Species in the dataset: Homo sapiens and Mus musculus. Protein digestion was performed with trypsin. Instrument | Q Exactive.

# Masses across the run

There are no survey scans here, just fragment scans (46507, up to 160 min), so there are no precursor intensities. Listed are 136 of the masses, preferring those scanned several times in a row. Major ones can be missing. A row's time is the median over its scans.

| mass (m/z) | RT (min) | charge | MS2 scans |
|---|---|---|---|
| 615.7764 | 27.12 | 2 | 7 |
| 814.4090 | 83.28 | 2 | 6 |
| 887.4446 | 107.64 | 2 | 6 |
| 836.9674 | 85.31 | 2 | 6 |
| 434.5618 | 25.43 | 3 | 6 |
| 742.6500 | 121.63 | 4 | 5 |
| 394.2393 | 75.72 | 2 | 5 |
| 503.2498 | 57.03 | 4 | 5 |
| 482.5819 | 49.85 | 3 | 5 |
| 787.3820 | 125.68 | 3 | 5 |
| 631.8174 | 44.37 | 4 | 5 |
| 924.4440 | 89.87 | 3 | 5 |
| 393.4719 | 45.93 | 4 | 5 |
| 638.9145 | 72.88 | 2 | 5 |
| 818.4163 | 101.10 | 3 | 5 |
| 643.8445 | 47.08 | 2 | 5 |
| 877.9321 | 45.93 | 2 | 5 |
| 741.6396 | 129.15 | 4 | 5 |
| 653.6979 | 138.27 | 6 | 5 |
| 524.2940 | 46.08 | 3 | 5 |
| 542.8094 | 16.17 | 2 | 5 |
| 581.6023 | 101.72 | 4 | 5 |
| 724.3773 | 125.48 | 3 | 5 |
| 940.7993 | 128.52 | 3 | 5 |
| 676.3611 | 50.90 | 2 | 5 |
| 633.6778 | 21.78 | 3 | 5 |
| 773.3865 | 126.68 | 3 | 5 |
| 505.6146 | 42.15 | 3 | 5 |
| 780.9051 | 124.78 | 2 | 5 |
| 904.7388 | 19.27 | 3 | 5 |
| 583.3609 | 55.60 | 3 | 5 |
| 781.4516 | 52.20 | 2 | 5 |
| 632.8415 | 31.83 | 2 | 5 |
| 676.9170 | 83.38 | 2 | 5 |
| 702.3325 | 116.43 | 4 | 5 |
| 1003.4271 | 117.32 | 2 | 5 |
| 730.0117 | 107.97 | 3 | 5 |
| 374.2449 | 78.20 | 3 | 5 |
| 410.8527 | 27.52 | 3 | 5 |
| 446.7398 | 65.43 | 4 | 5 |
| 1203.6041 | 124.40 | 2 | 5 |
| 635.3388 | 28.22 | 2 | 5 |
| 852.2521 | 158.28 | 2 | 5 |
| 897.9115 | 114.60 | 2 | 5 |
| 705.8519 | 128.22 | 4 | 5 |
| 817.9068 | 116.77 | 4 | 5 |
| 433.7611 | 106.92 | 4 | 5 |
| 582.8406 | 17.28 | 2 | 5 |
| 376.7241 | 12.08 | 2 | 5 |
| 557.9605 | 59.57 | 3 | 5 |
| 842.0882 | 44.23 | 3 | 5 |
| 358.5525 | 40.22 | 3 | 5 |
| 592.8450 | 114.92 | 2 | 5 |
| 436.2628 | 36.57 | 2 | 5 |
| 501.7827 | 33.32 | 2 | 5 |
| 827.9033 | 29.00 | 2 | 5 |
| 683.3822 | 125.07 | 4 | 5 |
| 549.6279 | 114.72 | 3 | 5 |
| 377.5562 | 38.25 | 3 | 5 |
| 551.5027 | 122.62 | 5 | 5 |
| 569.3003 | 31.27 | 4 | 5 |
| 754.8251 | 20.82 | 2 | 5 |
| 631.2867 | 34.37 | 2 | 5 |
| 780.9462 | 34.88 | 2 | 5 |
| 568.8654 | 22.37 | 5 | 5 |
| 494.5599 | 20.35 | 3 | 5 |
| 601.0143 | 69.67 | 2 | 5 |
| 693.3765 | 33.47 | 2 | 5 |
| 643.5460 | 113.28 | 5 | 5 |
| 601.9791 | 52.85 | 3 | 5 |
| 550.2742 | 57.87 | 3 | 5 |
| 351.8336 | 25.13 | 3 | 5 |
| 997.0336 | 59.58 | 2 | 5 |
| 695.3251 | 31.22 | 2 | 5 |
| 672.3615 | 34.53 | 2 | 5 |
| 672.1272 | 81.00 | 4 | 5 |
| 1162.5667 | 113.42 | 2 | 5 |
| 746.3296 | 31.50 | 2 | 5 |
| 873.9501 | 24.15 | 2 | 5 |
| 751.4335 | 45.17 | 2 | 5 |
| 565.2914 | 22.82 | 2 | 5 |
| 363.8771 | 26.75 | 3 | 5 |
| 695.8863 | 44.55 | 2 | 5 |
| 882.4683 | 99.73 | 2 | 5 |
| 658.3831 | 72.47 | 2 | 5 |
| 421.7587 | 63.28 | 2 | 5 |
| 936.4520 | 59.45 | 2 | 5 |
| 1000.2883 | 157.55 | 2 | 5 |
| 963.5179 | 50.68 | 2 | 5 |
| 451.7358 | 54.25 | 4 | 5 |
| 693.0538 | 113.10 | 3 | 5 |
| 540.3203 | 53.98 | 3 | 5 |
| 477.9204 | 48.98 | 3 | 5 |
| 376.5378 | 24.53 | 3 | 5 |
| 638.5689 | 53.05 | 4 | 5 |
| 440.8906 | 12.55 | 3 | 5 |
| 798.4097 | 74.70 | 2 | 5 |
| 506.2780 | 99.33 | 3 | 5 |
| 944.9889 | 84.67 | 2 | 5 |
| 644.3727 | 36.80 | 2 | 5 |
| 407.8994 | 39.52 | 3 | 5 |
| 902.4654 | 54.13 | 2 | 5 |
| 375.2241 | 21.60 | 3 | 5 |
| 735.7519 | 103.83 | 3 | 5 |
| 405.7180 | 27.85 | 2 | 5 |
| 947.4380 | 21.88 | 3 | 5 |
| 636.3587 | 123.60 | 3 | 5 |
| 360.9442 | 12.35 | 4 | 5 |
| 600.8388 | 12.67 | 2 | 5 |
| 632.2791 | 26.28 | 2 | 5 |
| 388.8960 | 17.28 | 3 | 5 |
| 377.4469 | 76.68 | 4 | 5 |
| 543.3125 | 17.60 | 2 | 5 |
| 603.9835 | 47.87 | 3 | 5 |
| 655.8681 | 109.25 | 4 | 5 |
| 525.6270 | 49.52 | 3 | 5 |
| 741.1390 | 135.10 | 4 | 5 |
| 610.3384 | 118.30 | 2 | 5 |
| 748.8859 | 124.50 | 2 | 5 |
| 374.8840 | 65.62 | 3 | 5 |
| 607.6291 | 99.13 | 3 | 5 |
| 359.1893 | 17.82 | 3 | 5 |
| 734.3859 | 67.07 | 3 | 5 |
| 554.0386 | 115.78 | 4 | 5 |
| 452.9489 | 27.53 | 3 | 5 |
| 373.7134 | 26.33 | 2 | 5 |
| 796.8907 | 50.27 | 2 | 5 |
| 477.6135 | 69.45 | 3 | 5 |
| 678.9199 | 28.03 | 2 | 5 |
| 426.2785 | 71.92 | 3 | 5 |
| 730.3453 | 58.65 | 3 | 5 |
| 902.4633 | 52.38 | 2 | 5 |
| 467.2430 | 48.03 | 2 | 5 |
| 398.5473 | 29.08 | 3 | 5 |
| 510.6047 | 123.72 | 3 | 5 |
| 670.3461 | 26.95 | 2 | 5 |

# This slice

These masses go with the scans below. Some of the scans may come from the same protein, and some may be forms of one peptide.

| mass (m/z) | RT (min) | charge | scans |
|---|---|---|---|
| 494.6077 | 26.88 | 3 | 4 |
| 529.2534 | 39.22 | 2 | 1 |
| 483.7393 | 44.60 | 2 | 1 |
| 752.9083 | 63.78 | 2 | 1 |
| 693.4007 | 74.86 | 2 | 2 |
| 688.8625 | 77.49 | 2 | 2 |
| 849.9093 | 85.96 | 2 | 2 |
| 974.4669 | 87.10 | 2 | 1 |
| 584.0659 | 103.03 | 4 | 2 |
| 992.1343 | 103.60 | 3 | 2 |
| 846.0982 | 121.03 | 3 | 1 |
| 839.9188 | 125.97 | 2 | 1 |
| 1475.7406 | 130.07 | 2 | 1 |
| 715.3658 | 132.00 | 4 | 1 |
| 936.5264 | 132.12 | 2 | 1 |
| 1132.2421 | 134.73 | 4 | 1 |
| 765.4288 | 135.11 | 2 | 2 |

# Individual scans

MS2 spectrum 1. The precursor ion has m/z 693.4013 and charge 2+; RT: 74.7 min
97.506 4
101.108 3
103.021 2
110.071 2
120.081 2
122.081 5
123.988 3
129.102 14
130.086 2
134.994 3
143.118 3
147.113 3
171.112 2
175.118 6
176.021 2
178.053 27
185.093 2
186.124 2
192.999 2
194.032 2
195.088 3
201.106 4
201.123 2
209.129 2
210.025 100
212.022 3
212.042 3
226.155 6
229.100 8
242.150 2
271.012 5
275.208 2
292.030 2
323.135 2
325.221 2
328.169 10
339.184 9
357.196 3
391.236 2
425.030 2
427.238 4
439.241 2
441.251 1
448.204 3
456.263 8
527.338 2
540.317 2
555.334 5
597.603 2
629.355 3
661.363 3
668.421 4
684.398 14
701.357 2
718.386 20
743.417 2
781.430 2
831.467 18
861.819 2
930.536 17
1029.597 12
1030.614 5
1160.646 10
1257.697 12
Peptide call: KPMVVLGSSALQR - 99%
From: NADH-ubiquinone oxidoreductase 75 kDa subunit, mitochondrial (NDUFS1, P28331)
Matched peaks: 101.108 is a1+; 175.118 is y1+; 209.129 is b2-NH3+; 226.155 is b2+; 328.169 is internal-PMV; 339.184 is b3-H2O+; 357.196 is b3+; 427.238 is internal-PMVV; 439.241 is b4-NH3+; 441.251 is b9-H2O++; 456.263 is b4+; 527.338 is a5+; 555.334 is b5+; 629.355 is y12++; 661.363 is y6+; 668.421 is b6+; 684.398 is p-H2O++; 701.357 is y7-NH3+; 718.386 is y7+; 831.467 is y8+; 930.536 is y9+; 1029.597 is y10+; 1160.646 is y11+; 1257.697 is y12+

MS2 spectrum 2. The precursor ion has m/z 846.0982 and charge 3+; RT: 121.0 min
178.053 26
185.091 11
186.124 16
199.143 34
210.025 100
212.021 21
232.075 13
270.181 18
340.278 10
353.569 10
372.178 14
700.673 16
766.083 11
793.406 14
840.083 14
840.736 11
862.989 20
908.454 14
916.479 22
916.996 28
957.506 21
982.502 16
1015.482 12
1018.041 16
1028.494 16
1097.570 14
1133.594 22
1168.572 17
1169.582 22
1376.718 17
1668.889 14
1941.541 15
Peptide call: VVAAC(cam)AMPVMKGWNILTNSEKSK picked at isotope +2 - 85%
From: NADH-ubiquinone oxidoreductase 75 kDa subunit, mitochondrial (NDUFS1, P28331)
Matched peaks: 199.143 is b2+; 270.181 is b3+; 793.406 is y7+; 916.479 is y16++; 1133.594 is y10+; 1168.572 is y21++; 1376.718 is y12+

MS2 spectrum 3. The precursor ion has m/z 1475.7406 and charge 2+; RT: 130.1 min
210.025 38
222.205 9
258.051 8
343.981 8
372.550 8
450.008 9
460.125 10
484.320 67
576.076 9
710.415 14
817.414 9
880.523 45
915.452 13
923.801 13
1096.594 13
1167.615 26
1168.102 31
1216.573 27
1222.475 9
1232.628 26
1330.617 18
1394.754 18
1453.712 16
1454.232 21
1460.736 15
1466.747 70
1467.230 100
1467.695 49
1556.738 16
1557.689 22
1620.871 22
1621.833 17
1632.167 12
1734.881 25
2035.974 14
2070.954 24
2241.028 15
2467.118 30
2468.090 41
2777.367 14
Peptide call: SSLAEEAARATENPEQVASEGLPEPVLR - 90%
From: Large ribosomal subunit protein uL4m (MRPL4, Q9BYD3)
Matched peaks: 484.320 is y4+; 710.415 is y6+; 880.523 is y8+; 915.452 is b9+; 1096.594 is y10+; 1167.615 is y11+; 1216.573 is b12+; 1330.617 is b13+; 1394.754 is y13+; 1466.747 is p-H2O++; 1467.230 is p-NH3++; 1556.738 is b15+; 1620.871 is y15+; 1734.881 is y16+; 2070.954 is b20+; 2241.028 is b22+; 2467.118 is b24+

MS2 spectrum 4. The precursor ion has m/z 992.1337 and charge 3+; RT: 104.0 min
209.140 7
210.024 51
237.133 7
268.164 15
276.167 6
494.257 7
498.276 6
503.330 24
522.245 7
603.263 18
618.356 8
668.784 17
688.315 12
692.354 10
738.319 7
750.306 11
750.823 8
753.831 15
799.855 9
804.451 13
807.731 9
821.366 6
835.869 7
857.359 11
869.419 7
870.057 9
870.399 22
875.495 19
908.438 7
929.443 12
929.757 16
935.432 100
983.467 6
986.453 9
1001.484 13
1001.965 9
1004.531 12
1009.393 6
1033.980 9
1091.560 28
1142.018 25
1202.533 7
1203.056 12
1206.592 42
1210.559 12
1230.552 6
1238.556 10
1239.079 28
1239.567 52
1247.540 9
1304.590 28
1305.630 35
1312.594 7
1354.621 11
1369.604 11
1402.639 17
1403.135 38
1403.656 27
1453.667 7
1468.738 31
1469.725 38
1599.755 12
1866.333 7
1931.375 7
Peptide call: GIPVMGHSEGIC(cam)HMYVDSEASVDKVTR - 99%
From: Delta-1-pyrroline-5-carboxylate synthase (ALDH18A1, P54886)
Matched peaks: 268.164 is b3+; 276.167 is y2+; 494.257 is y9-NH3++; 498.276 is b5+; 503.330 is y4+; 522.245 is internal-PVMGH; 618.356 is y5+; 688.315 is b13++; 692.354 is b7+; 753.831 is b14++; 804.451 is y7+; 875.495 is y8+; 908.438 is b9+; 935.432 is y25+++; 986.453 is p-NH3+++; 1004.531 is y9+; 1033.980 is y18++; 1091.560 is y10+; 1142.018 is y20++; 1206.592 is y11+; 1210.559 is y21++; 1230.552 is y22-NH3++; 1238.556 is b12+; 1239.079 is y22++; 1304.590 is y23++; 1402.639 is y25++; 1403.135 is y25++ isotope; 1468.738 is y13+; 1599.755 is y14+

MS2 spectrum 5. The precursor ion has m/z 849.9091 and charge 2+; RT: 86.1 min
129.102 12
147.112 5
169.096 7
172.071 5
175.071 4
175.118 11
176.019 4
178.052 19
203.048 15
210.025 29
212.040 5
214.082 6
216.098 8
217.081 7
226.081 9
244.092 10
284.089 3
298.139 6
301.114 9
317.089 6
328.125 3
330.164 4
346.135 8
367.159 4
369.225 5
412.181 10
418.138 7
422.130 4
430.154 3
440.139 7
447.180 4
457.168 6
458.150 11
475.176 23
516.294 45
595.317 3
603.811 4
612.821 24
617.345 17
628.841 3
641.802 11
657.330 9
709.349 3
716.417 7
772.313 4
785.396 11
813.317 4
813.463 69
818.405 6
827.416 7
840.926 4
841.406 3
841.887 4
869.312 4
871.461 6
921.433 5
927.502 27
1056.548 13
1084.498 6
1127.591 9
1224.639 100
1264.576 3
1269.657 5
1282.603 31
Peptide call: SSGNEPAENPVTPMLR - 99%
From: Protein arginine methyltransferase NDUFAF7, mitochondrial (NDUFAF7, Q7L592)
Matched peaks: 169.096 is internal-PA; 172.071 is internal-GN; 175.071 is b2+; 175.118 is y1+; 214.082 is b3-H2O+; 216.098 is internal-NE-CO; 226.081 is internal-NE-H2O; 244.092 is internal-NE; 298.139 is internal-EPA; 301.114 is internal-GNE; 328.125 is b4-H2O+; 346.135 is b4+; 412.181 is internal-NEPA; 447.180 is a5+; 457.168 is b5-H2O+; 458.150 is b5-NH3+; 475.176 is b5+; 516.294 is y4+; 603.811 is y11-H2O++; 612.821 is y11++; 617.345 is y5+; 716.417 is y6+; 772.313 is b8+; 813.463 is y7+; 869.312 is b9-NH3+; 927.502 is y8+; 1056.548 is y9+; 1127.591 is y10+; 1224.639 is y11+

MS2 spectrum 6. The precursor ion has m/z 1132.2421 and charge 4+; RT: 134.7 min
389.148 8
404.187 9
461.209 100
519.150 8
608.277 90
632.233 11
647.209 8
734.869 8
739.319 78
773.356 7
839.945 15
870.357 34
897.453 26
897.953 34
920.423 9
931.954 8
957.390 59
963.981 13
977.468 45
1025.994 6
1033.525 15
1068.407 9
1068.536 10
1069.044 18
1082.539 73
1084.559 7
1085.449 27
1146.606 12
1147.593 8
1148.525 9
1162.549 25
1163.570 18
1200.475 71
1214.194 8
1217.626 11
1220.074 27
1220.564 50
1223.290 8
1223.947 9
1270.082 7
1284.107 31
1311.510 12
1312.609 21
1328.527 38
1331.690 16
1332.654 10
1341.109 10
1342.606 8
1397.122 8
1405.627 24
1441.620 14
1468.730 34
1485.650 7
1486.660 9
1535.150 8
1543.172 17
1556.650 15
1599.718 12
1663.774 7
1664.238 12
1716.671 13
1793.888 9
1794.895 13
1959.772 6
Peptide call: AREGVMEFLLANHPLDC(cam)PIC(cam)DQGGEC(cam)DLQDQSMMFGNDR - 99%
From: NADH-ubiquinone oxidoreductase 75 kDa subunit, mitochondrial (NDUFS1, P28331)
Matched peaks: 389.148 is internal-LDC(cam); 404.187 is y3+; 461.209 is y4+; 608.277 is y5+; 734.869 is b13++; 739.319 is y6+; 773.356 is b7+; 839.945 is b15++; 870.357 is y7+; 897.453 is b16++; 897.953 is b16++ isotope; 920.423 is b8+; 957.390 is y8+; 977.468 is b17++; 1025.994 is b18++; 1033.525 is b9+; 1068.407 is y9-NH3+; 1082.539 is b19++; 1085.449 is y9+; 1146.606 is b10+; 1162.549 is b20++; 1200.475 is y10+; 1217.626 is b11+; 1220.074 is b21++; 1284.107 is b22++; 1311.510 is y11-NH3+; 1312.609 is b23++; 1328.527 is y11+; 1331.690 is b12+; 1341.109 is b24++; 1397.122 is b25-NH3++; 1405.627 is b25++; 1441.620 is y12+; 1468.730 is b13+; 1485.650 is b26++; 1543.172 is b27++; 1556.650 is y13+; 1599.718 is b28++; 1716.671 is y14+; 1793.888 is b16+; 1794.895 is b16+ isotope; 1959.772 is y17+

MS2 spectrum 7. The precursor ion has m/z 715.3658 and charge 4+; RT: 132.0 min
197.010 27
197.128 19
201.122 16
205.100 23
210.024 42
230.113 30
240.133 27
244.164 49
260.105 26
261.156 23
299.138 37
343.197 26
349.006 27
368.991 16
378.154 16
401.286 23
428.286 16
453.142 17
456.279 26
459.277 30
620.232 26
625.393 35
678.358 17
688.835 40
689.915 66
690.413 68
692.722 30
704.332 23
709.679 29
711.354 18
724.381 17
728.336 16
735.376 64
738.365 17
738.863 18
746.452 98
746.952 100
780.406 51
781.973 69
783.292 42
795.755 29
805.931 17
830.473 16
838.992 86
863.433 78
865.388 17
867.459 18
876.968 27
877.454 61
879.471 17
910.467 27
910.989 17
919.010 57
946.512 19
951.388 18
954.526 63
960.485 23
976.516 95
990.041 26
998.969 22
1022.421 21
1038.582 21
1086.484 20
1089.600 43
Peptide call: DSKC(cam)EYPAAC(cam)NALETLLIHRDLLR - 90%
From: Delta-1-pyrroline-5-carboxylate synthase (ALDH18A1, P54886)
Matched peaks: 240.133 is internal-PAA; 401.286 is y3+; 453.142 is internal-C(cam)EY; 620.232 is b5+; 625.393 is y10++; 689.915 is y11++; 690.413 is y11++ isotope; 692.722 is y18+++; 746.452 is y12++; 746.952 is y12++ isotope; 781.973 is y13++; 783.292 is b6+; 830.473 is y14-NH3++; 838.992 is y14++; 919.010 is y15++; 951.388 is b8+; 954.526 is y16++; 990.041 is y17++; 1022.421 is b9+; 1038.582 is y18++

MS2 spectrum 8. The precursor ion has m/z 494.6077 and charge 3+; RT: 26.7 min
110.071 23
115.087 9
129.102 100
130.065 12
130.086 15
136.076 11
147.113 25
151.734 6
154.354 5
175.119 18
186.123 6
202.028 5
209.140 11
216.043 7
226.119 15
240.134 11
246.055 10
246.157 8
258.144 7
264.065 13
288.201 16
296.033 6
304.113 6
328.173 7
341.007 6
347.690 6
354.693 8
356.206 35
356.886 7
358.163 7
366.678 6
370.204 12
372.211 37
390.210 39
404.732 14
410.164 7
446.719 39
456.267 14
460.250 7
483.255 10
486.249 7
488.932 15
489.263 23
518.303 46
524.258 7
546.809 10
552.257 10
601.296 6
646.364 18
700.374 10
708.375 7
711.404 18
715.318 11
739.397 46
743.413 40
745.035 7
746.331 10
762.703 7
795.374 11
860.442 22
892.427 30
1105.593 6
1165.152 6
Peptide call: GGGRKPWPQKGTGR - 99%
From: Large ribosomal subunit protein uL4m (MRPL4, Q9BYD3)
Matched peaks: 175.119 is y1+; 328.173 is b4+; 370.204 is b7++; 372.211 is y7++; 390.210 is y4+; 456.267 is b5+; 488.932 is p-NH3+++; 489.263 is p-NH3+++ isotope; 518.303 is y5+; 546.809 is b10++; 646.364 is y6+; 711.404 is a7+; 739.397 is b7+; 743.413 is y7+

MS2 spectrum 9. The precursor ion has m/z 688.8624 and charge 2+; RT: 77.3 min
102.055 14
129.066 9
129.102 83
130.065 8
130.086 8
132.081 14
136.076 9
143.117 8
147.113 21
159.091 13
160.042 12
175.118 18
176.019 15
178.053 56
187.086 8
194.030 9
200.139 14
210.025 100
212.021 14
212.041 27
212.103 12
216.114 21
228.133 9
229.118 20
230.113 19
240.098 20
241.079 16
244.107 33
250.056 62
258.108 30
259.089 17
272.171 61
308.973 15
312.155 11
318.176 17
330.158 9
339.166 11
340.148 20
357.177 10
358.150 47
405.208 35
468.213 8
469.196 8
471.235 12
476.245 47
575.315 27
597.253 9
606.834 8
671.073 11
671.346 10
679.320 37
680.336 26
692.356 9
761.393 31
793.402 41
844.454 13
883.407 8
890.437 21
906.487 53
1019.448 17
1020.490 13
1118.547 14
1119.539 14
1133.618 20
Peptide call: GWNILTNSEKSK - 99%
From: NADH-ubiquinone oxidoreductase 75 kDa subunit, mitochondrial (NDUFS1, P28331)
Matched peaks: 102.055 is immonium E; 129.102 is y1-H2O+; 130.086 is y1-NH3+; 147.113 is y1+; 159.091 is immonium W; 216.114 is a2+; 244.107 is b2+; 330.158 is a3+; 358.150 is b3+; 471.235 is b4+; 692.356 is y6+; 793.402 is y7+; 906.487 is y8+; 1133.618 is y10+
Another precursor seems to contribute: QEVEEWVASGNK, 2+, precursor 688.33. Ions: 258.108 is b2+; 318.176 is y3+; 357.177 is b3+; 405.208 is y4+; 476.245 is y5+; 575.315 is y6+; 761.393 is y7+; 890.437 is y8+; 1118.547 is y10+

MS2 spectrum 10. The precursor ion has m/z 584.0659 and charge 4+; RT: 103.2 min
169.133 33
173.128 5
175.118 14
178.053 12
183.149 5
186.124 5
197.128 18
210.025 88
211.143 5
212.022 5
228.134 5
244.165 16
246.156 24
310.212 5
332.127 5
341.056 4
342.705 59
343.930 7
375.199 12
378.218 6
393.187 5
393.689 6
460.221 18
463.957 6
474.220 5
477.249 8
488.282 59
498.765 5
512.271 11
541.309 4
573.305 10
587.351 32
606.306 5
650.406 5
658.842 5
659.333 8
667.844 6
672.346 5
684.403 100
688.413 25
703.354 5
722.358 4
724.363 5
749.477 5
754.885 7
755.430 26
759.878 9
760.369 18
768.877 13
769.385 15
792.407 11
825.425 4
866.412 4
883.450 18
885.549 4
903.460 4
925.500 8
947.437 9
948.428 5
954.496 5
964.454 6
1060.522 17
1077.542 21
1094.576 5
Peptide call: QALHSGQNQLKEMAIPVLEAR - 99%
From: Delta-1-pyrroline-5-carboxylate synthase (ALDH18A1, P54886)
Matched peaks: 169.133 is internal-PV-CO; 175.118 is y1+; 183.149 is internal-IP-CO; 197.128 is internal-PV; 211.143 is internal-IP; 246.156 is y2+; 310.212 is internal-IPV; 332.127 is internal-EMA; 342.705 is y6++; 375.199 is y3+; 460.221 is internal-KEMA; 474.220 is b9-NH3++; 488.282 is y4+; 587.351 is y5+; 658.842 is b12-H2O++; 659.333 is b12-NH3++; 667.844 is b12++; 684.403 is y6+; 722.358 is b7+; 724.363 is b13-H2O++; 759.878 is b14-H2O++; 760.369 is b14-NH3++; 768.877 is b14++; 769.385 is b14++ isotope; 825.425 is b15++; 947.437 is b9-NH3+; 964.454 is b9+; 1060.522 is b10-NH3+; 1077.542 is b10+; 1094.576 is y20-NH3++

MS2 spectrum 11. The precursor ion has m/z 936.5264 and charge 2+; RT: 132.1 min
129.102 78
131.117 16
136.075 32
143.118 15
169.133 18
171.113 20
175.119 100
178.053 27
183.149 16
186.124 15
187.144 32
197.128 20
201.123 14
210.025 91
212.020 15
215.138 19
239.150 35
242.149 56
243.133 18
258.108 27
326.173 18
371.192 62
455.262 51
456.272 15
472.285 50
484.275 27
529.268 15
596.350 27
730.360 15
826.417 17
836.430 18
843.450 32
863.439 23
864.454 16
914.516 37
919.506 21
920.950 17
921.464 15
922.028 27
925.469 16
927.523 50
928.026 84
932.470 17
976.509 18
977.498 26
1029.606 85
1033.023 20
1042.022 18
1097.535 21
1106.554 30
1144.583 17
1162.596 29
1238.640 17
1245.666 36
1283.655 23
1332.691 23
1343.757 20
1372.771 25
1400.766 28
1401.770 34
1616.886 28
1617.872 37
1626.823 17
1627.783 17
Peptide call: VRSWSNIPFITVPLSR - 90%
From: Delta-1-pyrroline-5-carboxylate synthase (ALDH18A1, P54886)
Matched peaks: 175.119 is y1+; 239.150 is b2-NH3+; 455.262 is y4-NH3+; 472.285 is y4+; 730.360 is b6+; 826.417 is b7-NH3+; 843.450 is b7+; 927.523 is p-H2O++; 928.026 is p-NH3++; 1029.606 is y9+; 1343.757 is y12+; 1372.771 is a12+; 1400.766 is b12+; 1401.770 is b12+ isotope; 1616.886 is y14+

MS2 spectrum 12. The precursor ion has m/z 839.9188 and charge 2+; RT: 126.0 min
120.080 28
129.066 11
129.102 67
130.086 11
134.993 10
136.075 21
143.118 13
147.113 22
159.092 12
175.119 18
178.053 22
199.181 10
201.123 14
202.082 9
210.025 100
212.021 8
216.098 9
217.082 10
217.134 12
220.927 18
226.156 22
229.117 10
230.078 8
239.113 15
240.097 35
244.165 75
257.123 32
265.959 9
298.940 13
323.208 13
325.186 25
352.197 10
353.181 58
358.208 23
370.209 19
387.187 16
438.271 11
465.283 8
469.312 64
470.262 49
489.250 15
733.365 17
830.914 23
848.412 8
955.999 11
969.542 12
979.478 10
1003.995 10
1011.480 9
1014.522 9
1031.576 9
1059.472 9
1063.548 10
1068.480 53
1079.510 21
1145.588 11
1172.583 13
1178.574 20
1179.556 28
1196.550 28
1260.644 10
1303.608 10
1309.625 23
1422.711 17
Peptide call: QQLLQGYDMLMNPK - 99%
From: Protein arginine methyltransferase NDUFAF7, mitochondrial (NDUFAF7, Q7L592)
Matched peaks: 129.102 is y1-H2O+; 130.086 is y1-NH3+; 136.075 is immonium Y; 147.113 is y1+; 226.156 is y2-H2O+; 239.113 is b2-H2O+; 240.097 is b2-NH3+; 244.165 is y2+; 257.123 is b2+; 352.197 is b3-H2O+; 353.181 is b3-NH3+; 358.208 is y3+; 370.209 is b3+; 465.283 is b4-H2O+; 489.250 is y4+; 733.365 is y6+; 830.914 is p-H2O++; 848.412 is y7+; 1011.480 is y8+; 1059.472 is b9-H2O+; 1068.480 is y9+; 1172.583 is b10-H2O+; 1196.550 is y10+; 1303.608 is b11-H2O+; 1309.625 is y11+; 1422.711 is y12+

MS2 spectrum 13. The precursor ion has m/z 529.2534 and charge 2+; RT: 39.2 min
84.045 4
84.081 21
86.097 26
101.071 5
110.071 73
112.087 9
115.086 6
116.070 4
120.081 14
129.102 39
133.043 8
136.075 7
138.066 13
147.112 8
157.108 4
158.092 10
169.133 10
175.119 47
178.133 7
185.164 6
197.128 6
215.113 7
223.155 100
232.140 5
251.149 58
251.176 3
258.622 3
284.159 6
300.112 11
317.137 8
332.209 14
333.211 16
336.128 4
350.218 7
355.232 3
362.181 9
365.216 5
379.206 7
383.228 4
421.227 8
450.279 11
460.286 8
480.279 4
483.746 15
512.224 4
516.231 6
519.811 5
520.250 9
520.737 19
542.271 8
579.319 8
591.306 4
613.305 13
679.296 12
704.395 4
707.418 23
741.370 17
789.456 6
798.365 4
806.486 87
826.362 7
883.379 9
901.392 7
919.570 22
Peptide call: C(cam)RQAYFGR - 99%
From: Carnitine O-palmitoyltransferase 1, liver isoform (CPT1A, P50416)
Matched peaks: 84.045 is immonium Q-NH3; 101.071 is immonium Q; 112.087 is immonium R-NH3; 120.081 is immonium F; 133.043 is a1+; 136.075 is immonium Y; 157.108 is y1-H2O+; 158.092 is y1-NH3+; 175.119 is y1+; 215.113 is y2-NH3+; 232.140 is y2+; 258.622 is b4++; 300.112 is b2-NH3+; 317.137 is b2+; 362.181 is y3-NH3+; 379.206 is y3+; 516.231 is b4+; 520.250 is p-H2O++; 520.737 is p-NH3++; 542.271 is y4+; 613.305 is y5+; 679.296 is b5+; 741.370 is y6+; 798.365 is a6+; 826.362 is b6+; 883.379 is b7+
Another precursor seems to contribute: HIVKEFKR, 2+, precursor 528.82. Ions: 251.149 is b2+; 350.218 is b3+; 450.279 is y3+; 579.319 is y4+; 707.418 is y5+; 806.486 is y6+; 919.570 is y7+

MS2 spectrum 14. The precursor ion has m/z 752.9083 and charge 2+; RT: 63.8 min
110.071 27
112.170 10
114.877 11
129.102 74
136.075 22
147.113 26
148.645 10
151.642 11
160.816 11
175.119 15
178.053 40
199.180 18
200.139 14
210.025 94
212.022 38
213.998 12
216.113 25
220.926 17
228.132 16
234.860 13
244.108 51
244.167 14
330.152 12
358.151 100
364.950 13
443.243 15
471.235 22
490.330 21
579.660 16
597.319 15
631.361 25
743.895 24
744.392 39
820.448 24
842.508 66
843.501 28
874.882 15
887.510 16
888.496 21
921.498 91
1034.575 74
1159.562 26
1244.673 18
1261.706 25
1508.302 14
Compared with scan 9, this peptide measures about 128.09 Da heavier. The peaks in common include scan 9's b2+, b3+, b4+ and y1+. Shifted by that mass: scan 9's y6+ to 820.448 (y7+ here), y7+ to 921.498 (y8+ here), y8+ to 1034.575 (y9+ here), y10+ to 1261.706 (y11+ here).
Peptide call: GWNILTNSEKSKK - 99%
From: NADH-ubiquinone oxidoreductase 75 kDa subunit, mitochondrial (NDUFS1, P28331)
Matched peaks: 129.102 is y1-H2O+; 147.113 is y1+; 200.139 is internal-NI-CO; 216.113 is a2+; 228.132 is internal-NI; 244.108 is b2+; 330.152 is a3+; 358.151 is b3+; 471.235 is b4+; 490.330 is y4+; 631.361 is y11++; 743.895 is p-H2O++; 744.392 is p-NH3++; 820.448 is y7+; 921.498 is y8+; 1034.575 is y9+; 1244.673 is y11-NH3+; 1261.706 is y11+

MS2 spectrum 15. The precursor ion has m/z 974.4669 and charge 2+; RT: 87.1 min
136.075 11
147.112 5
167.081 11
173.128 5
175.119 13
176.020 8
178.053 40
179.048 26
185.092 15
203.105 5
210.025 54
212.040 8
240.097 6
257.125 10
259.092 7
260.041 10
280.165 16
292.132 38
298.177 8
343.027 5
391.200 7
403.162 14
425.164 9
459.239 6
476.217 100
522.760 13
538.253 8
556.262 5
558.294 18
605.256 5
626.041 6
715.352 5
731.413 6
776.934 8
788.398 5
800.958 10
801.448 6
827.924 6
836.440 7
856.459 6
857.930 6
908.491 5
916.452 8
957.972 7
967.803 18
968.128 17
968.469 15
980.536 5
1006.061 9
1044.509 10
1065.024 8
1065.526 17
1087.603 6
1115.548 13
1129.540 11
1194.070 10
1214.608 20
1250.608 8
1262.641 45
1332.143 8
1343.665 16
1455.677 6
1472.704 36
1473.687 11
Peptide call: C(cam)VKAVTEGAQAVEEPSIC(cam) - 90%
From: NADH-ubiquinone oxidoreductase 75 kDa subunit, mitochondrial (NDUFS1, P28331)
Matched peaks: 179.048 is y1+; 257.125 is internal-GAQ; 280.165 is internal-PSI-H2O; 292.132 is y2+; 298.177 is internal-PSI; 459.239 is b4+; 476.217 is y4+; 522.760 is b10++; 605.256 is y5+; 788.398 is b7+; 916.452 is b9+; 1044.509 is b10+; 1115.548 is b11+; 1214.608 is b12+; 1343.665 is b13+; 1455.677 is b14-NH3+; 1472.704 is b14+

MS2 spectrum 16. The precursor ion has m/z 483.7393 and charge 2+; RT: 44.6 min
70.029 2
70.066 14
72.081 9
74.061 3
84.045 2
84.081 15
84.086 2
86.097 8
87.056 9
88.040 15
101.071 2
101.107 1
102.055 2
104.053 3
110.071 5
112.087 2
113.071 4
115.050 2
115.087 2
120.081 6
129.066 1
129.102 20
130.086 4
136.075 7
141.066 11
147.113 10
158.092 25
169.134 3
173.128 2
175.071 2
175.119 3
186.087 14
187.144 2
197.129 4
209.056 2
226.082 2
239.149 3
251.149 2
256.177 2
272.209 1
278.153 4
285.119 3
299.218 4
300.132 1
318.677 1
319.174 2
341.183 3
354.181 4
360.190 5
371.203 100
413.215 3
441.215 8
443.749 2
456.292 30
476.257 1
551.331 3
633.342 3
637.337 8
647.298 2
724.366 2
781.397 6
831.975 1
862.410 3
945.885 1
Peptide call: NAGSPVYMK - 99%
From: Protein arginine methyltransferase NDUFAF7, mitochondrial (NDUFAF7, Q7L592)
Matched peaks: 70.066 is immonium P; 72.081 is immonium V; 84.081 is immonium K-NH3; 87.056 is a1+; 101.107 is immonium K; 104.053 is immonium M; 129.102 is y1-H2O+; 130.086 is y1-NH3+; 136.075 is immonium Y; 147.113 is y1+; 158.092 is a2+; 186.087 is b2+; 226.082 is b3-NH3+; 278.153 is y2+; 319.174 is y5++; 341.183 is internal-GSPV; 360.190 is internal-PVY; 441.215 is y3+; 637.337 is y5+; 724.366 is y6+; 781.397 is y7+

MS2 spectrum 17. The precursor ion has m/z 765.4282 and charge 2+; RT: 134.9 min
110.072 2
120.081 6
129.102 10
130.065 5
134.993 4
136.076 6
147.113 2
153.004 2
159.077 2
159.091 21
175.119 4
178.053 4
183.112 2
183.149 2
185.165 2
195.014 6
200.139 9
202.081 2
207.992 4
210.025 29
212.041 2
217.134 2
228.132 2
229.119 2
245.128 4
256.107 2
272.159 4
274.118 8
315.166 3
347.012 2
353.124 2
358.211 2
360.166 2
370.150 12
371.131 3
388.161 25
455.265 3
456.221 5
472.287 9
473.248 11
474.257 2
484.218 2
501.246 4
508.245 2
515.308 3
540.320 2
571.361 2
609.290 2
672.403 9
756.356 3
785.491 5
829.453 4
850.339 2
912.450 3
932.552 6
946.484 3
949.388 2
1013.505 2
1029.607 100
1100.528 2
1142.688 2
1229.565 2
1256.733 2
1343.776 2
Compared with scan 11, this peptide measures about 342.20 Da lighter. The peaks in common include that scan's y1+, y4+, y9+ and y12+. Shifted by that mass: scan 11's b6+ to 388.161 (b3+ here), b7+ to 501.246 (b4+ here).
Peptide call: WSNIPFITVPLSR - 99%
From: Delta-1-pyrroline-5-carboxylate synthase (ALDH18A1, P54886)
Matched peaks: 120.081 is immonium F; 159.091 is immonium W; 175.119 is y1+; 200.139 is internal-NI-CO; 202.081 is internal-SN; 217.134 is internal-PF-CO; 228.132 is internal-NI; 245.128 is internal-PF; 256.107 is b2-H2O+; 274.118 is b2+; 315.166 is internal-SNI; 358.211 is y3-NH3+; 360.166 is a3+; 370.150 is b3-H2O+; 371.131 is b3-NH3+; 388.161 is b3+; 455.265 is y4-NH3+; 472.287 is y4+; 473.248 is a4+; 484.218 is b4-NH3+; 501.246 is b4+; 515.308 is y9++; 672.403 is y6+; 785.491 is y7+; 932.552 is y8+; 1029.607 is y9+; 1142.688 is y10+; 1256.733 is y11+; 1343.776 is y12+

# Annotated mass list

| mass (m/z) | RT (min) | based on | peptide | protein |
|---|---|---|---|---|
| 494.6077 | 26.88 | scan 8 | GGGRKPWPQKGTGR | MRPL4 |
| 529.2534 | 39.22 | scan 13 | C(cam)RQAYFGR | CPT1A |
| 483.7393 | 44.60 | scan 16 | NAGSPVYMK | NDUFAF7 |
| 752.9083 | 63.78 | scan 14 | GWNILTNSEKSKK | NDUFS1 |
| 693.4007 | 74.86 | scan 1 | KPMVVLGSSALQR | NDUFS1 |
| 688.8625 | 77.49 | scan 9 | GWNILTNSEKSK | NDUFS1 |
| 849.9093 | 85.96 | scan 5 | SSGNEPAENPVTPMLR | NDUFAF7 |
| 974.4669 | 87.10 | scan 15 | C(cam)VKAVTEGAQAVEEPSIC(cam) | NDUFS1 |
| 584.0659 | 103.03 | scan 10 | QALHSGQNQLKEMAIPVLEAR | ALDH18A1 |
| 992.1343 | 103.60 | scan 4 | GIPVMGHSEGIC(cam)HMYVDSEASVDKVTR | ALDH18A1 |
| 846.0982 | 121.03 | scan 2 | VVAAC(cam)AMPVMKGWNILTNSEKSK picked at isotope +2 | NDUFS1 |
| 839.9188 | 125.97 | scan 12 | QQLLQGYDMLMNPK | NDUFAF7 |
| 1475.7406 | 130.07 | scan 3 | SSLAEEAARATENPEQVASEGLPEPVLR | MRPL4 |
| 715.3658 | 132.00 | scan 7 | DSKC(cam)EYPAAC(cam)NALETLLIHRDLLR | ALDH18A1 |
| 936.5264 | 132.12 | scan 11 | VRSWSNIPFITVPLSR | ALDH18A1 |
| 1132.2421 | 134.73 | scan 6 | AREGVMEFLLANHPLDC(cam)PIC(cam)DQGGEC(cam)DLQDQSMMFGNDR | NDUFS1 |
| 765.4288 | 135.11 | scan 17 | WSNIPFITVPLSR | ALDH18A1 |

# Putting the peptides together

- Scans 1, 2, 6, 9, 14 and 15: 6 peptides of NADH-ubiquinone oxidoreductase 75 kDa subunit, mitochondrial (NDUFS1, P28331). These scans cover residues 88-150, 471-483 and 710-727 of its 727 residues.
- Scans 3 and 8: 2 peptides of Large ribosomal subunit protein uL4m (MRPL4, Q9BYD3). These scans cover residues 22-49 and 122-135 of its 311 residues.
- Scans 4, 7, 10, 11 and 17: 5 peptides of Delta-1-pyrroline-5-carboxylate synthase (ALDH18A1, P54886). These scans cover residues 40-55, 139-159, 573-599 and 603-626 of its 795 residues.
- Scans 5, 12 and 16: 3 peptides of Protein arginine methyltransferase NDUFAF7, mitochondrial (NDUFAF7, Q7L592). These scans cover residues 30-45, 179-187 and 383-396 of its 441 residues.